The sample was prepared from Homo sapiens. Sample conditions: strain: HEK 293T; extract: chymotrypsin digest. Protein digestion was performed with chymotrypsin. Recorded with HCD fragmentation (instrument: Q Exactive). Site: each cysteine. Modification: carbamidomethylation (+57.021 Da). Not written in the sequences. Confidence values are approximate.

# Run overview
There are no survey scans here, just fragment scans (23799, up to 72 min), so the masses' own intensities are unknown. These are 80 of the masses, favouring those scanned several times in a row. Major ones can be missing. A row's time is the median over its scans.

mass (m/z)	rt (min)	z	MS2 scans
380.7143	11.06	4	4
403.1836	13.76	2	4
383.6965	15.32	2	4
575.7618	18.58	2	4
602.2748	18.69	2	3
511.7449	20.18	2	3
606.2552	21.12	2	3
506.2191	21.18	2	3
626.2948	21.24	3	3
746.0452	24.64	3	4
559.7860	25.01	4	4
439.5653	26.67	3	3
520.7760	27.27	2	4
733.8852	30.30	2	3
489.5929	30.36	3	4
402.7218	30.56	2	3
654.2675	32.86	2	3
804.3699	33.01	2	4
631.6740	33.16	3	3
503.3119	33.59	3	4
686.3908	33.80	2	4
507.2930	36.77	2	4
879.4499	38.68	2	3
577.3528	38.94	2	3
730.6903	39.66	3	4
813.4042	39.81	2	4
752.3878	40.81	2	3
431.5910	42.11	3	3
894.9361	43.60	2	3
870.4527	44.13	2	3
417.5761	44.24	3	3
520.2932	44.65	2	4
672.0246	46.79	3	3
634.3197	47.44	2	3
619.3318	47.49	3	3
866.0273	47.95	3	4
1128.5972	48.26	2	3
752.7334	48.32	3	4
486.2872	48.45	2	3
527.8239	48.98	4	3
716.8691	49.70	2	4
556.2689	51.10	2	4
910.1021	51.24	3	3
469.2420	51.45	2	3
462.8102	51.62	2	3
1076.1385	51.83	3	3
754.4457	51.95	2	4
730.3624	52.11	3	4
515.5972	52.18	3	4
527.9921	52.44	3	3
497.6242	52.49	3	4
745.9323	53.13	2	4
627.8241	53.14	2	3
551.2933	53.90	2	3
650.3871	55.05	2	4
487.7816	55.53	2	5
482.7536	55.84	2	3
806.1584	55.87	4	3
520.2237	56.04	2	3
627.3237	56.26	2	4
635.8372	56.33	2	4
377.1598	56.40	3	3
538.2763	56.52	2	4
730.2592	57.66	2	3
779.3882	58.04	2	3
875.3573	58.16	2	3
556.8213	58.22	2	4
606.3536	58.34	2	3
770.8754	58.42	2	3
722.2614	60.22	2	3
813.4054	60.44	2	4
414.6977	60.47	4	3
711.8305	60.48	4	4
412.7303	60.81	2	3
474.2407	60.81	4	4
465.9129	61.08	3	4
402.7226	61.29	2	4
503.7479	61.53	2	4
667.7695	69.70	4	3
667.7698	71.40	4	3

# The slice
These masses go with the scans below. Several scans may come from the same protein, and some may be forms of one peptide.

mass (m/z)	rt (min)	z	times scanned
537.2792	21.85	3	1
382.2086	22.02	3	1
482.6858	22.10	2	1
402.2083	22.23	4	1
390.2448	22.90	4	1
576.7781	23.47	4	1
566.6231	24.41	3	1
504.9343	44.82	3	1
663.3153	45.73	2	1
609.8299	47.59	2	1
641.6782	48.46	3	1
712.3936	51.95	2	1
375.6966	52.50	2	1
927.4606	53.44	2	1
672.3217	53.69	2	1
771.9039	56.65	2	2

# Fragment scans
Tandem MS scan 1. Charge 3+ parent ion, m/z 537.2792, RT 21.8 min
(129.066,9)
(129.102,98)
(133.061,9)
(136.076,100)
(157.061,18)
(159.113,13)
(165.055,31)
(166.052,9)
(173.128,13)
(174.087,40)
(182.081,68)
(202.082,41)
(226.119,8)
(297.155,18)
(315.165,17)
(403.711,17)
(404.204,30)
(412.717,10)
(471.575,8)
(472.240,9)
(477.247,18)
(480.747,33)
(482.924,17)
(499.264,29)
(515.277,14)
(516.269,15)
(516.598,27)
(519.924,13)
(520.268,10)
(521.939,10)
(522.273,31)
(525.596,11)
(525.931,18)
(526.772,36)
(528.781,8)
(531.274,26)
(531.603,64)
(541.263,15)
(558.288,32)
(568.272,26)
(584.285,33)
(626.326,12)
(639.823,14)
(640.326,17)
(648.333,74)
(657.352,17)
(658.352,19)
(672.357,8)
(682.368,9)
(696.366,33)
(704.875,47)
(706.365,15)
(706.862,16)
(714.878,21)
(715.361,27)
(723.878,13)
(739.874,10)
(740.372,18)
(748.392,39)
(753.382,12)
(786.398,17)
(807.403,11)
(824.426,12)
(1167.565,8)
Peak assignments: 182.08 y1 +Y | 568.27 y5 | 696.37 y6 +K | 824.43 y7 +Q | 412.72 y7++ | 526.77 y9++ +VE | 1167.57 y10 +D | 584.29 y10++ | 648.33 y11++ +K | 704.88 y12++ +I | 748.39 y13++ +S | 499.26 y13+++ | 202.08 b2 +NS | 315.17 b3 +I | 558.29 b5 +KD | 657.35 b6 +V | 786.40 b7 +E | 714.88 b13++ | 807.40 y7-NH3 | 403.71 y7-H2O++ | 404.20 y7-NH3++ | 639.82 y11-NH3++ | 739.87 y13-NH3++ | 297.16 b3-H2O | 541.26 b5-NH3 | 640.33 b6-NH3 | 706.37 b13-NH3++ | 174.09 a2 | 531.27 prec-H2O+++ | 531.60 prec-NH3+++ | 472.24 int. KDVE | 136.08 immonium Y | 706.86 b13-NH3++ M+1 | 740.37 y13-NH3++ M+1
Top hit: NSIKDVEQKKSGNY
Probability correct: 0.99

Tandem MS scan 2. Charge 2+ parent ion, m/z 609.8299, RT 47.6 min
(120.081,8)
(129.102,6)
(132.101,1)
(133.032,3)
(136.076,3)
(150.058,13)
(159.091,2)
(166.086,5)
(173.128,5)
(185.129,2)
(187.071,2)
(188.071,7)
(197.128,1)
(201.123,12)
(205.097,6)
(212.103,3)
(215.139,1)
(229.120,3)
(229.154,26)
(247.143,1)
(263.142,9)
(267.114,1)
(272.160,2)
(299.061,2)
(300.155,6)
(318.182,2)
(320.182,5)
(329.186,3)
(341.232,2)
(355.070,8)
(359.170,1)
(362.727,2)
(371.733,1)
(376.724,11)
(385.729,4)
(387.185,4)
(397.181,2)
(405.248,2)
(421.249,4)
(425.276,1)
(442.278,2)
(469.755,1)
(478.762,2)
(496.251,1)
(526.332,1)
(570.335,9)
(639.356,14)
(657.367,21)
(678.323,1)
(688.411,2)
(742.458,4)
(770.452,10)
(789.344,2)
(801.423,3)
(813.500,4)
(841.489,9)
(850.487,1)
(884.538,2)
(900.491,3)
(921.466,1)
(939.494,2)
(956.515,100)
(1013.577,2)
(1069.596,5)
Peak assignments: no ion series assigned
Top hit: unassigned

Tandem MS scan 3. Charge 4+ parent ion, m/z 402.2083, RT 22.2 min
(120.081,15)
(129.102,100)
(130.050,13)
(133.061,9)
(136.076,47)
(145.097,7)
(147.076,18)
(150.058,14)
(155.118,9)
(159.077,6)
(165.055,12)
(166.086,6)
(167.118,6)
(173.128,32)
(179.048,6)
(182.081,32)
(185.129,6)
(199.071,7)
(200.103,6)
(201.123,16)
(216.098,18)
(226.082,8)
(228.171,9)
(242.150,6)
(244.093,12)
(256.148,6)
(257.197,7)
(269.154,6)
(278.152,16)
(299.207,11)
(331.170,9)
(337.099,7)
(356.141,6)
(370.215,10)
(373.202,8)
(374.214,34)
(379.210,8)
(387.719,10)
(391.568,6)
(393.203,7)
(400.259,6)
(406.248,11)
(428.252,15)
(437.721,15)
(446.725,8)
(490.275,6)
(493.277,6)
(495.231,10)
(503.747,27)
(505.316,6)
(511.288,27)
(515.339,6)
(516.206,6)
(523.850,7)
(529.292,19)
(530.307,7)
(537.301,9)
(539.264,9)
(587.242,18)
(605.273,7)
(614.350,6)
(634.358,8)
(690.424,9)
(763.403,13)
Peak assignments: 150.06 y1 +M | 278.15 y2 +K | 406.25 y3 +K | 505.32 y4 +V | 634.36 y5 +E | 763.40 y6 +E | 446.73 y7++ +E | 503.75 y8++ +N | 539.26 y9++ +A | 228.17 b2 +KV | 299.21 b3 +A | 428.25 b4 +E | 529.29 b5 +T | 373.20 y6-H2O++ | 437.72 y7-H2O++ | 495.23 y8-NH3++ | 511.29 b5-H2O | 256.15 b5-H2O++
Top hit: KVAETANEEEVKKM
Probability correct: 0.99

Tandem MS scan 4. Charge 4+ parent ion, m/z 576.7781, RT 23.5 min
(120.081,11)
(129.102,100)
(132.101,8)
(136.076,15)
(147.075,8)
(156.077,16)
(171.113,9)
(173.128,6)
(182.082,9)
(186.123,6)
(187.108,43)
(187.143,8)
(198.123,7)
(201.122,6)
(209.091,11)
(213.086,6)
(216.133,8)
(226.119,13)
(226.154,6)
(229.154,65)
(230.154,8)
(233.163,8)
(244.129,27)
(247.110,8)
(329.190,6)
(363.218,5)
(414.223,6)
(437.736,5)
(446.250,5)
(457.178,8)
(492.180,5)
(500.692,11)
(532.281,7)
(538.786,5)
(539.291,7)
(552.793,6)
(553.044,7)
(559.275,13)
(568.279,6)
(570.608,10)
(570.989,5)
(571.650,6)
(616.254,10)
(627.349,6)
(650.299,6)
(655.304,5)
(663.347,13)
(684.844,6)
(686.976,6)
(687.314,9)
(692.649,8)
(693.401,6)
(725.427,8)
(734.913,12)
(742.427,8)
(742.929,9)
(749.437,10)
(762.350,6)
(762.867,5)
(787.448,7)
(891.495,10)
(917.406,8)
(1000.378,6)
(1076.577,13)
Peak assignments: 132.10 y1 +L | 229.15 y2 +P | 891.50 y8 | 446.25 y8++ | 616.25 b5 | 457.18 b7++ +CH | 1000.38 b8 +S | 500.69 b8++ | 692.65 b18+++ | 437.74 y8-NH3++ | 226.12 b2-NH3 | 492.18 b8-NH3++ | 663.35 int. PPKPDQ
Top hit: NKEEDCHSPTSKPPKPDQPL
Probability correct: 0.90

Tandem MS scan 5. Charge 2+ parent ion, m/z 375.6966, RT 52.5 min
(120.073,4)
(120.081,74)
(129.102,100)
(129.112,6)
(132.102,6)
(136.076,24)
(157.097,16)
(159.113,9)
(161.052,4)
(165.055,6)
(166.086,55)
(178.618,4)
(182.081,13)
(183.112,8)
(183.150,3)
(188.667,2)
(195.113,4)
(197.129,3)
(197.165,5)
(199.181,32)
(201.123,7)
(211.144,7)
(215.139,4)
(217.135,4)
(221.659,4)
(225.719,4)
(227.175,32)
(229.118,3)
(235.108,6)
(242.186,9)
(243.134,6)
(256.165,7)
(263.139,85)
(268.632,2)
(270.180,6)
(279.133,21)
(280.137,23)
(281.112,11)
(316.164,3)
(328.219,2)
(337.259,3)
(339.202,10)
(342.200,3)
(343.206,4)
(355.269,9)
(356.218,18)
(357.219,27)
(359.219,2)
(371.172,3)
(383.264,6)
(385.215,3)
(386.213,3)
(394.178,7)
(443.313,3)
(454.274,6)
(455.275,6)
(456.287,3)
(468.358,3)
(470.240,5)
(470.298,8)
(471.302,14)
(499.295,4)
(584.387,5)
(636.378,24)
Peak assignments: 166.09 y1 +F | 263.14 y2 +P | 394.18 y3 +M | 157.10 b2 +GV | 256.17 b3 +V | 339.20 b4-H2O | 470.24 b5-H2O | 129.10 a2 | 183.11 int. VT-H2O | 201.12 int. VT | 120.08 immonium F
Top hit: GVVTMPF
Probability correct: 0.75

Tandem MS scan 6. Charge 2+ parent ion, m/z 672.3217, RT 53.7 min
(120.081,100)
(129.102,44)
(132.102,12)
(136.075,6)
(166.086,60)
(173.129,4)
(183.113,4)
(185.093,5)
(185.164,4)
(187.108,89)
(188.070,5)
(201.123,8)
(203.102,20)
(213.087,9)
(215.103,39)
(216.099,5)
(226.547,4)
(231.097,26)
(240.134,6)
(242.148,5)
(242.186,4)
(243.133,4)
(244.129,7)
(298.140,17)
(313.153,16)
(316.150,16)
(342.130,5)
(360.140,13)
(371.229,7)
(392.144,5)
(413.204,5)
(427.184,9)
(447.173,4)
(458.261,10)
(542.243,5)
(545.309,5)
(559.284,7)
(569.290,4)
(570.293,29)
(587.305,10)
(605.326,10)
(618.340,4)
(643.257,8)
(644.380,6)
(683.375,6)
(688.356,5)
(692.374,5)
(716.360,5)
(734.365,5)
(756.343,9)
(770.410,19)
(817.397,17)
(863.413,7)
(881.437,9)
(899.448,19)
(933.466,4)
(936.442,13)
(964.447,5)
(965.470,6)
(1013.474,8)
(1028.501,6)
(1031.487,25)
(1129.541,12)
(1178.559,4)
Peak assignments: 166.09 y1 +F | 313.15 y2 +F | 570.29 y4 +KE | 683.38 y5 +I | 770.41 y6 +S | 899.45 y7 +E | 1028.50 y8 +E | 1129.54 y9 +T | 215.10 b2 +DV | 316.15 b3 +T | 1031.49 b9 | 1178.56 b10 +F | 881.44 y7-H2O | 298.14 b3-H2O | 427.18 b4-H2O | 643.26 b6-H2O | 756.34 b7-H2O | 1013.47 b9-H2O | 187.11 a2 | 173.13 int. VT-CO | 183.11 int. VT-H2O | 201.12 int. VT | 203.10 int. TE-CO | 213.09 int. TE-H2O | 231.10 int. TE | 242.19 int. IK | 342.13 int. TEE-H2O | 360.14 int. TEE | 371.23 int. IKE | 447.17 int. TEES | 458.26 int. ESIK | 120.08 immonium F
Top hit: DVTEESIKEFF
Probability correct: 0.99

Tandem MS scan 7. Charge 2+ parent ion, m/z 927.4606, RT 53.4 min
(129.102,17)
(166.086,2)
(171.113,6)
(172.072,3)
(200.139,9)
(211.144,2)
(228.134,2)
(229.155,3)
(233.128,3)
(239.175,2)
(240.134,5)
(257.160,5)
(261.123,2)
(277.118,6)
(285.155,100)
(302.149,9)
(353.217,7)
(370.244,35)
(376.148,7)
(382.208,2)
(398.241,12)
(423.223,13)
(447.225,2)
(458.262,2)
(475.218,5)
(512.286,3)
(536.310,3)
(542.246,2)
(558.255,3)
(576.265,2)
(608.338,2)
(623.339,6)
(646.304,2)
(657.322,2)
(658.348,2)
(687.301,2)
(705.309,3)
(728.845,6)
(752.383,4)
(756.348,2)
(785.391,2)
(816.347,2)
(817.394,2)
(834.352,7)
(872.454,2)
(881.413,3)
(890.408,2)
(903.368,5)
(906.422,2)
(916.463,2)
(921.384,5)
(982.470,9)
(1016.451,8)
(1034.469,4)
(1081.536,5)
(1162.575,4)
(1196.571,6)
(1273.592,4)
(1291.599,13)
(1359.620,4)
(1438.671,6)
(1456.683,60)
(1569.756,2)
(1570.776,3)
Peak assignments: 166.09 y1 +F | 423.22 y3 +KE | 536.31 y4 +I | 623.34 y5 +S | 752.38 y6 +E | 881.41 y7 +E | 982.47 y8 +T | 1081.54 y9 +V | 1196.57 y10 +D | 1359.62 y11 +Y | 1456.68 y12 +P | 728.85 y12++ | 1569.76 y13 +L | 785.39 y13++ | 171.11 b2 +LG | 285.16 b3 +N | 398.24 b4 +L | 658.35 b6 +PY | 872.45 b8 +DV | 277.12 y2-H2O | 1438.67 y12-H2O | 756.35 b7-NH3 | 257.16 a3 | 370.24 a4 | 172.07 int. GN | 200.14 int. NL-CO | 211.14 int. LP | 228.13 int. NL | 233.13 int. PY-CO | 261.12 int. PY | 376.15 int. PYD | 382.21 int. GNLP | 458.26 int. ESIK | 475.22 int. PYDV | 576.27 int. PYDVT | 705.31 int. PYDVTE
Top hit: LGNLPYDVTEESIKEF
Probability correct: 0.99

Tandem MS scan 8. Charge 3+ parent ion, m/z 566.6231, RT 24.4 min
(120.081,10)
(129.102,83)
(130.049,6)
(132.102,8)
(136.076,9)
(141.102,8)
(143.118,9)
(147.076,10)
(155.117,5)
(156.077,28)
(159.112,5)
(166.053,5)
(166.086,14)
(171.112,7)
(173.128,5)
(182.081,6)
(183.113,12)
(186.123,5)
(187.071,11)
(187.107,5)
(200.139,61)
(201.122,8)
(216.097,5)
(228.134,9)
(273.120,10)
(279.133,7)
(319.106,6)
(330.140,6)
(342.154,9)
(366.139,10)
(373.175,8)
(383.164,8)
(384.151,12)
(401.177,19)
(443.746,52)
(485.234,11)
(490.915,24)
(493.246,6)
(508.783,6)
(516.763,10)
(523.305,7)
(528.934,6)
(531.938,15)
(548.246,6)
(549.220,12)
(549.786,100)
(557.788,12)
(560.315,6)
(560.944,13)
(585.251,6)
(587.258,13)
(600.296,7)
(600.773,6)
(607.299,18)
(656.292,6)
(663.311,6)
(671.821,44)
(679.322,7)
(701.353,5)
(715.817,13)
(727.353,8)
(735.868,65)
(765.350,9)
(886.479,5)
Peak assignments: 132.10 y1 +L | 886.48 y8 | 443.75 y8++ | 549.79 y10++ +PD | 607.30 y11++ +D | 671.82 y12++ +E | 735.87 y13++ +K | 490.92 y13+++ | 228.13 b2 +NI | 600.30 b5 +KED | 663.31 y12-NH3++ | 727.35 y13-NH3++ | 200.14 a2 | 560.94 prec-NH3+++ | 187.07 int. GE
Top hit: NIKEDPDGENARRAL
Probability correct: 0.90

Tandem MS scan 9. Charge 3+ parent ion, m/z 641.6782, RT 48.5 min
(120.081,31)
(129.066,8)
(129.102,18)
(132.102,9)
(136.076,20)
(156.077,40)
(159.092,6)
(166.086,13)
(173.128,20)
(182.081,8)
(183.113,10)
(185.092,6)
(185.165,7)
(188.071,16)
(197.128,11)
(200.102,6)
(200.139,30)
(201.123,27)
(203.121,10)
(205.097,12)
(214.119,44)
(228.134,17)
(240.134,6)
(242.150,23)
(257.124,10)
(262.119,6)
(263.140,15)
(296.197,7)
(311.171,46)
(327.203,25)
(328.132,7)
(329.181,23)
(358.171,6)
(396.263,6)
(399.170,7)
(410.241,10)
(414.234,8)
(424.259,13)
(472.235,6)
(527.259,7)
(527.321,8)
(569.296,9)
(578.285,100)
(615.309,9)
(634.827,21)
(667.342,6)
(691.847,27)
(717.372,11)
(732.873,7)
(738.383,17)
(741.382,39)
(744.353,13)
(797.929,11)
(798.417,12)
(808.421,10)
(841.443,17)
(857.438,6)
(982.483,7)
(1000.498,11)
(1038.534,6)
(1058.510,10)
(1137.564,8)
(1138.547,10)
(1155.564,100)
Peak assignments: 156.08 y1 +H | 257.12 y2 +T | 358.17 y3 +T | 615.31 y5 +KE | 744.35 y6 +E | 857.44 y7 +L | 1058.51 y9 +SN | 1155.56 y10 +P | 578.29 y10++ | 634.83 y11++ +L | 691.85 y12++ +N | 741.38 y13++ +V | 797.93 y14++ +I | 841.44 y15++ +S | 129.07 b2 +GA | 242.15 b3 +L | 329.18 b4 +S | 732.87 y13-NH3++ | 311.17 b4-H2O | 424.26 b5-H2O | 173.13 int. LS-CO | 183.11 int. LS-H2O | 185.09 int. PS | 200.14 int. NL-CO | 201.12 int. LS | 214.12 int. VN | 228.13 int. NL | 327.20 int. IVN | 414.23 int. SIVN
Top hit: GALSIVNLPSNLEKETTH
Probability correct: 0.99

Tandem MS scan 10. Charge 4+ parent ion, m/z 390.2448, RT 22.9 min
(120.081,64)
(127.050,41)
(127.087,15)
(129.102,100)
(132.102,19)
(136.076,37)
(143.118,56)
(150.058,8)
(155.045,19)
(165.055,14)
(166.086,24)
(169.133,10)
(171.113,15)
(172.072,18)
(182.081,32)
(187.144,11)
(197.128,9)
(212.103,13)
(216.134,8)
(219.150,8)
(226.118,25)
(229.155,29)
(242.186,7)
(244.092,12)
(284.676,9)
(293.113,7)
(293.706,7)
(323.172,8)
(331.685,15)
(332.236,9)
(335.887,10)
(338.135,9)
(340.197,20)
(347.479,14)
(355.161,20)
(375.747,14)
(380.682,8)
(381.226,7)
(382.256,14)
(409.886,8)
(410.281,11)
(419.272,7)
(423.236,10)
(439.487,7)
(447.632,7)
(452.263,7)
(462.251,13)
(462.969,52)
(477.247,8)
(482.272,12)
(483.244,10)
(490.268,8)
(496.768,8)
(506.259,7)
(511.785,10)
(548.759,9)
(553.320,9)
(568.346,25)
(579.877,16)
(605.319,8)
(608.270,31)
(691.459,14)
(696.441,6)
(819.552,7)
Peak assignments: 132.10 y1 +L | 229.16 y2 +P | 568.35 y5 +PNK | 284.68 y5++ | 696.44 y6 +K | 335.89 y9+++ +PVL | 462.97 y12+++ +PRK | 347.48 y12++++ | 172.07 b2 +GN | 553.32 b5 +PRK | 155.05 b2-NH3
Top hit: GNPRKPVLKPNKPL
Probability correct: 0.90

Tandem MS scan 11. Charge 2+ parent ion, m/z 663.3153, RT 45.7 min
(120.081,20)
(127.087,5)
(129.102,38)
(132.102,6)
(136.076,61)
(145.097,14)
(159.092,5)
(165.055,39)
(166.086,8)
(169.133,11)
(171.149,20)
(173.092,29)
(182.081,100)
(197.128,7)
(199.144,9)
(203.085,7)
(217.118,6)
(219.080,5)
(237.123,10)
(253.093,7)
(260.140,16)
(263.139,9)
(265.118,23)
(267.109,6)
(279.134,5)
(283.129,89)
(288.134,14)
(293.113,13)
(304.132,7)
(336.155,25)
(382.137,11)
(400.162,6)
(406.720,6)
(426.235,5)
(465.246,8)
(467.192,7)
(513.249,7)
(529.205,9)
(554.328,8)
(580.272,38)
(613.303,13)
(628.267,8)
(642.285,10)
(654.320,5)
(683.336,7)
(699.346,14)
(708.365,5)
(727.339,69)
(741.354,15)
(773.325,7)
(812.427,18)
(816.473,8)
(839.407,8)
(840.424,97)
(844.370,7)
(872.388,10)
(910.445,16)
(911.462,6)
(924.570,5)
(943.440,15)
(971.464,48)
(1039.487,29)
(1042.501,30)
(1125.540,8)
Peak assignments: 182.08 y1 +Y | 283.13 y2 +T | 199.14 b2 +VV | 465.25 b4 +EH | 580.27 b5 +D | 727.34 b6 +F | 840.42 b7 +I | 971.46 b8 +M | 1042.50 b9 +A | 265.12 y2-H2O | 336.16 y3-H2O | 467.19 y4-H2O | 1125.54 b10-H2O | 171.15 a2 | 699.35 a6 | 812.43 a7 | 145.10 int. AT-CO | 173.09 int. AT | 203.09 int. MA | 253.09 int. HD | 267.11 int. EH | 304.13 int. MAT | 382.14 int. EHD | 400.16 int. HDF | 529.21 int. EHDF | 120.08 immonium F | 136.08 immonium Y
Top hit: VVEHDFIMATY isolated at M+1
Probability correct: 0.99

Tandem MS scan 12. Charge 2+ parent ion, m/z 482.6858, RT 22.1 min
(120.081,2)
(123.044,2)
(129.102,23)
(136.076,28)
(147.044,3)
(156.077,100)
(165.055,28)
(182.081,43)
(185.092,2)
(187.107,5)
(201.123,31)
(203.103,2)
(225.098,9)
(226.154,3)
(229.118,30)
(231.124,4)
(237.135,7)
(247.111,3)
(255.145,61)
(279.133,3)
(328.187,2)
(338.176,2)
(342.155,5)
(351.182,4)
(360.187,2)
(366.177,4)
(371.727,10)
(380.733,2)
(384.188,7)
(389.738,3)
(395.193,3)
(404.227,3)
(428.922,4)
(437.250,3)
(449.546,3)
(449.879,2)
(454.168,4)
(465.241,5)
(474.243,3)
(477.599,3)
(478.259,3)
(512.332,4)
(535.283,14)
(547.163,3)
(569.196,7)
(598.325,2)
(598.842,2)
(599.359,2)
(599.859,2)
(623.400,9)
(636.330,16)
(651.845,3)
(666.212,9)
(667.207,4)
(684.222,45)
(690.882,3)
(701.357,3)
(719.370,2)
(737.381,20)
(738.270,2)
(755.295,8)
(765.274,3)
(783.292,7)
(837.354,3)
Peak assignments: 182.08 y1 +Y | 225.10 b2 +HS | 454.17 b4 +ND | 569.20 b5 +D | 684.22 b6 +D | 783.29 b7 +V | 666.21 b6-H2O | 765.27 b7-H2O | 755.30 a7 | 136.08 immonium Y
Top hit: HSNDDDVY
Probability correct: 0.99

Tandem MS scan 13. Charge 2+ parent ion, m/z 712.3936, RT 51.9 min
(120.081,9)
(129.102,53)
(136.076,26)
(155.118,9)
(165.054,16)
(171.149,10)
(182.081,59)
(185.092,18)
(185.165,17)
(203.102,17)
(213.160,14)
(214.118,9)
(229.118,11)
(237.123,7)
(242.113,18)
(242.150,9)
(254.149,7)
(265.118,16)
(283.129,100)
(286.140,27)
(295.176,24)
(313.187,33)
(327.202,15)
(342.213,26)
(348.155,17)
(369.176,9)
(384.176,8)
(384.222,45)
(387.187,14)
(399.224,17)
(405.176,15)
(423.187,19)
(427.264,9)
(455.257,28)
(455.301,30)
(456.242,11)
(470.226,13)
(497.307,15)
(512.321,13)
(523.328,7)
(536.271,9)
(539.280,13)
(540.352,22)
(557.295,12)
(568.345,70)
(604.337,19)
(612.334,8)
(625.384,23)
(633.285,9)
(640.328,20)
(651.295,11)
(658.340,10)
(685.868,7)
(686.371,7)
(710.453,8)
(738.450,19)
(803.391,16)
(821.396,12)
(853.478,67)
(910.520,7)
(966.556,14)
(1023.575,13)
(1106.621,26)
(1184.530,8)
Peak assignments: 286.14 b3 +IGD | 399.22 b4 +I | 557.30 b6 +SA | 539.28 b6-H2O
Top hit: IGDISAGLPAGTAAPL
Probability correct: 0.50
Competing matches: RGRGRGRGGTRTH [0.15]

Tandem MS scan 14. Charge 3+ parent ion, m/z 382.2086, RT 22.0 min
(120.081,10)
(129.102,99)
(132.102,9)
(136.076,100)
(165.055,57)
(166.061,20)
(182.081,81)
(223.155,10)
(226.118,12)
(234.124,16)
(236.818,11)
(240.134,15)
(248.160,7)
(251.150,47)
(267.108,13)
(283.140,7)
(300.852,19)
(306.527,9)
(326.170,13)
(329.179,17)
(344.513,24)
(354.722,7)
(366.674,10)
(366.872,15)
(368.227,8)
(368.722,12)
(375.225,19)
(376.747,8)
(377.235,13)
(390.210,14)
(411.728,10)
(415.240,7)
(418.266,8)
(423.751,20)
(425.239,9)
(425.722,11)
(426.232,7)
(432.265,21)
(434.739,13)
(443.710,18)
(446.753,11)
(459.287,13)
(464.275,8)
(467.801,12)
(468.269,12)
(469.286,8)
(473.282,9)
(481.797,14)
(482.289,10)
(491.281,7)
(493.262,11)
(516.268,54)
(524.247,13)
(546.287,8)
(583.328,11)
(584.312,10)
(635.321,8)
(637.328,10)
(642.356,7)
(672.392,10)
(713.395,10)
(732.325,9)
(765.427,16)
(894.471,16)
Peak assignments: 182.08 y1 +Y | 524.25 y4 +RDA | 637.33 y5 +I | 765.43 y6 +K | 894.47 y7 +E | 516.27 y8++ +H | 344.51 y8+++ | 251.15 b2 +LH | 446.75 b7++ | 223.16 a2 | 136.08 immonium Y
Top hit: LHEKIRDAY
Probability correct: 0.99

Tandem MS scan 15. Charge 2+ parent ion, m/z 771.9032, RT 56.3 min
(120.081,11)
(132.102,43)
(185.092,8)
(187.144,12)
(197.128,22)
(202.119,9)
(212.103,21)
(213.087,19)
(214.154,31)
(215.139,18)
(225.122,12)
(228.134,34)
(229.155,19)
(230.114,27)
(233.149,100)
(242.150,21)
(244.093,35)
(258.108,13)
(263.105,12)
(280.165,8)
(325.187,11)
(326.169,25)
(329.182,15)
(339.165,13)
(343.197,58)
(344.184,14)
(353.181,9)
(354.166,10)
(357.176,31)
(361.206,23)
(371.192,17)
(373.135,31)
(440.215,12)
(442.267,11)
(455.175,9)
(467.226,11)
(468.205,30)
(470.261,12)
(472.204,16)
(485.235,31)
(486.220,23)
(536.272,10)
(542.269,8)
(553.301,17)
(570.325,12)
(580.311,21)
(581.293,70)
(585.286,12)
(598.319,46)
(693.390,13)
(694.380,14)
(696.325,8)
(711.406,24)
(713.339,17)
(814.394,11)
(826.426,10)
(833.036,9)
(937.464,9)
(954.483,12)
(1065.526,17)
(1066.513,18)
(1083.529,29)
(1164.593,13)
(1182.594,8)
Peak assignments: 132.10 y1 +L | 233.15 y2 +T | 361.21 y3 +Q | 242.15 b2 +QI | 371.19 b3 +E | 485.24 b4 +N | 598.32 b5 +I | 711.41 b6 +I | 826.43 b7 +D | 954.48 b8 +Q | 1083.53 b9 +E | 1182.59 b10 +V | 215.14 y2-H2O | 344.18 y3-NH3 | 442.27 y4-H2O | 814.39 y7-H2O | 225.12 b2-NH3 | 353.18 b3-H2O | 354.17 b3-NH3 | 467.23 b4-H2O | 468.21 b4-NH3 | 580.31 b5-H2O | 581.29 b5-NH3 | 693.39 b6-H2O | 694.38 b6-NH3 | 937.46 b8-NH3 | 1065.53 b9-H2O | 1066.51 b9-NH3 | 1164.59 b10-H2O | 214.15 a2 | 343.20 a3 | 570.33 a5 | 202.12 int. QT-CO | 212.10 int. QT-H2O | 228.13 int. NI | 230.11 int. QT | 244.09 int. EN | 258.11 int. QE | 329.18 int. VQT | 339.17 int. IEN-H2O | 357.18 int. IEN | 373.14 int. DQE | 470.26 int. IENI | 472.20 int. DQEV | 486.22 int. IDQE
Top hit: QIENIIDQEVQTL
Probability correct: 0.99

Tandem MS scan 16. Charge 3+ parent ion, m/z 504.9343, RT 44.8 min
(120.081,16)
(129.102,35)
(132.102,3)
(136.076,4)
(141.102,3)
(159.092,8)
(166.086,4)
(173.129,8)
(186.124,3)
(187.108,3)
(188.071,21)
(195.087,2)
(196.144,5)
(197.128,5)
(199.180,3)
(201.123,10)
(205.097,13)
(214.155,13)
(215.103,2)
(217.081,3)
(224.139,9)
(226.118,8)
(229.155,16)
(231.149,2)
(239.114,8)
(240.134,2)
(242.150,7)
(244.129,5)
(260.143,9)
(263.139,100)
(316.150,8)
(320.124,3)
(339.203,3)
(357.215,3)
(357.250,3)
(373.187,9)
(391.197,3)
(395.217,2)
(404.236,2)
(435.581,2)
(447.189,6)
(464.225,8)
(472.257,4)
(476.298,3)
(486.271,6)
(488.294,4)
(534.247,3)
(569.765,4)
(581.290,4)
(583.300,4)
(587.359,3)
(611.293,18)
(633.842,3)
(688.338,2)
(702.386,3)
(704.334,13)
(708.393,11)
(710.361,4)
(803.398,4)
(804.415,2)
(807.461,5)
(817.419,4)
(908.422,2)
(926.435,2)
Peak assignments: 132.10 y1 +L | 229.16 y2 +P | 357.25 y3 +K | 488.29 y4 +M | 587.36 y5 +V | 702.39 y6 +D | 239.11 b2 +TH | 464.23 b4 +PQ | 611.29 b5 +F | 710.36 b6 +V | 926.44 b8 +TD | 908.42 b8-H2O | 583.30 a5 | 120.08 immonium F
Top hit: THPQFVTDVMKPL
Probability correct: 0.99

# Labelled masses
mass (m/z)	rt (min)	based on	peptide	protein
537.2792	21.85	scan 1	NSIKDVEQKKSGNY	ABCE1
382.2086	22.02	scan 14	LHEKIRDAY	ABCE1
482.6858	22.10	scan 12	HSNDDDVY	EIF4B
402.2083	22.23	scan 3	KVAETANEEEVKKM	ABCE1
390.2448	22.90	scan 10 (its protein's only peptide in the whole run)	GNPRKPVLKPNKPL	CHCHD1 (rests on one peptide)
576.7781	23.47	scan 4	NKEEDCHSPTSKPPKPDQPL	EIF4B
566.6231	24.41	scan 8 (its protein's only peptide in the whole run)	NIKEDPDGENARRAL	MYEF2 (rests on one peptide)
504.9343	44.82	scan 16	THPQFVTDVMKPL	ABCE1
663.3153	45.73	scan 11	VVEHDFIMATY isolated at M+1	ABCE1
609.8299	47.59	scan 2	unknown	-
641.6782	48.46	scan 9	GALSIVNLPSNLEKETTH	ABCE1
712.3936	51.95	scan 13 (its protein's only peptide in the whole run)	IGDISAGLPAGTAAPL (uncertain)	DCHS1, if the peptide is right (rests on one peptide)
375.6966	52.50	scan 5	GVVTMPF (uncertain)	ABCE1, if the peptide is right
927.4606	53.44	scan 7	LGNLPYDVTEESIKEF	EIF4B
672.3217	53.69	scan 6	DVTEESIKEFF	EIF4B
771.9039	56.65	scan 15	QIENIIDQEVQTL	ABCE1

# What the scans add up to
- Scans 1, 3, 9, 11, 14, 15 and 16: 7 peptides of ATP-binding cassette sub-family E member 1 (ABCE1, P61221). These scans cover residues 68-85, 332-345, 428-462, 517-527 and 581-594 of its 599 residues. Scan 5 may belong here too.
- Scans 4, 6, 7 and 12: 4 peptides of Eukaryotic translation initiation factor 4B (EIF4B, P23588). These scans cover residues 56-63, 100-116 and 452-471 of its 611 residues.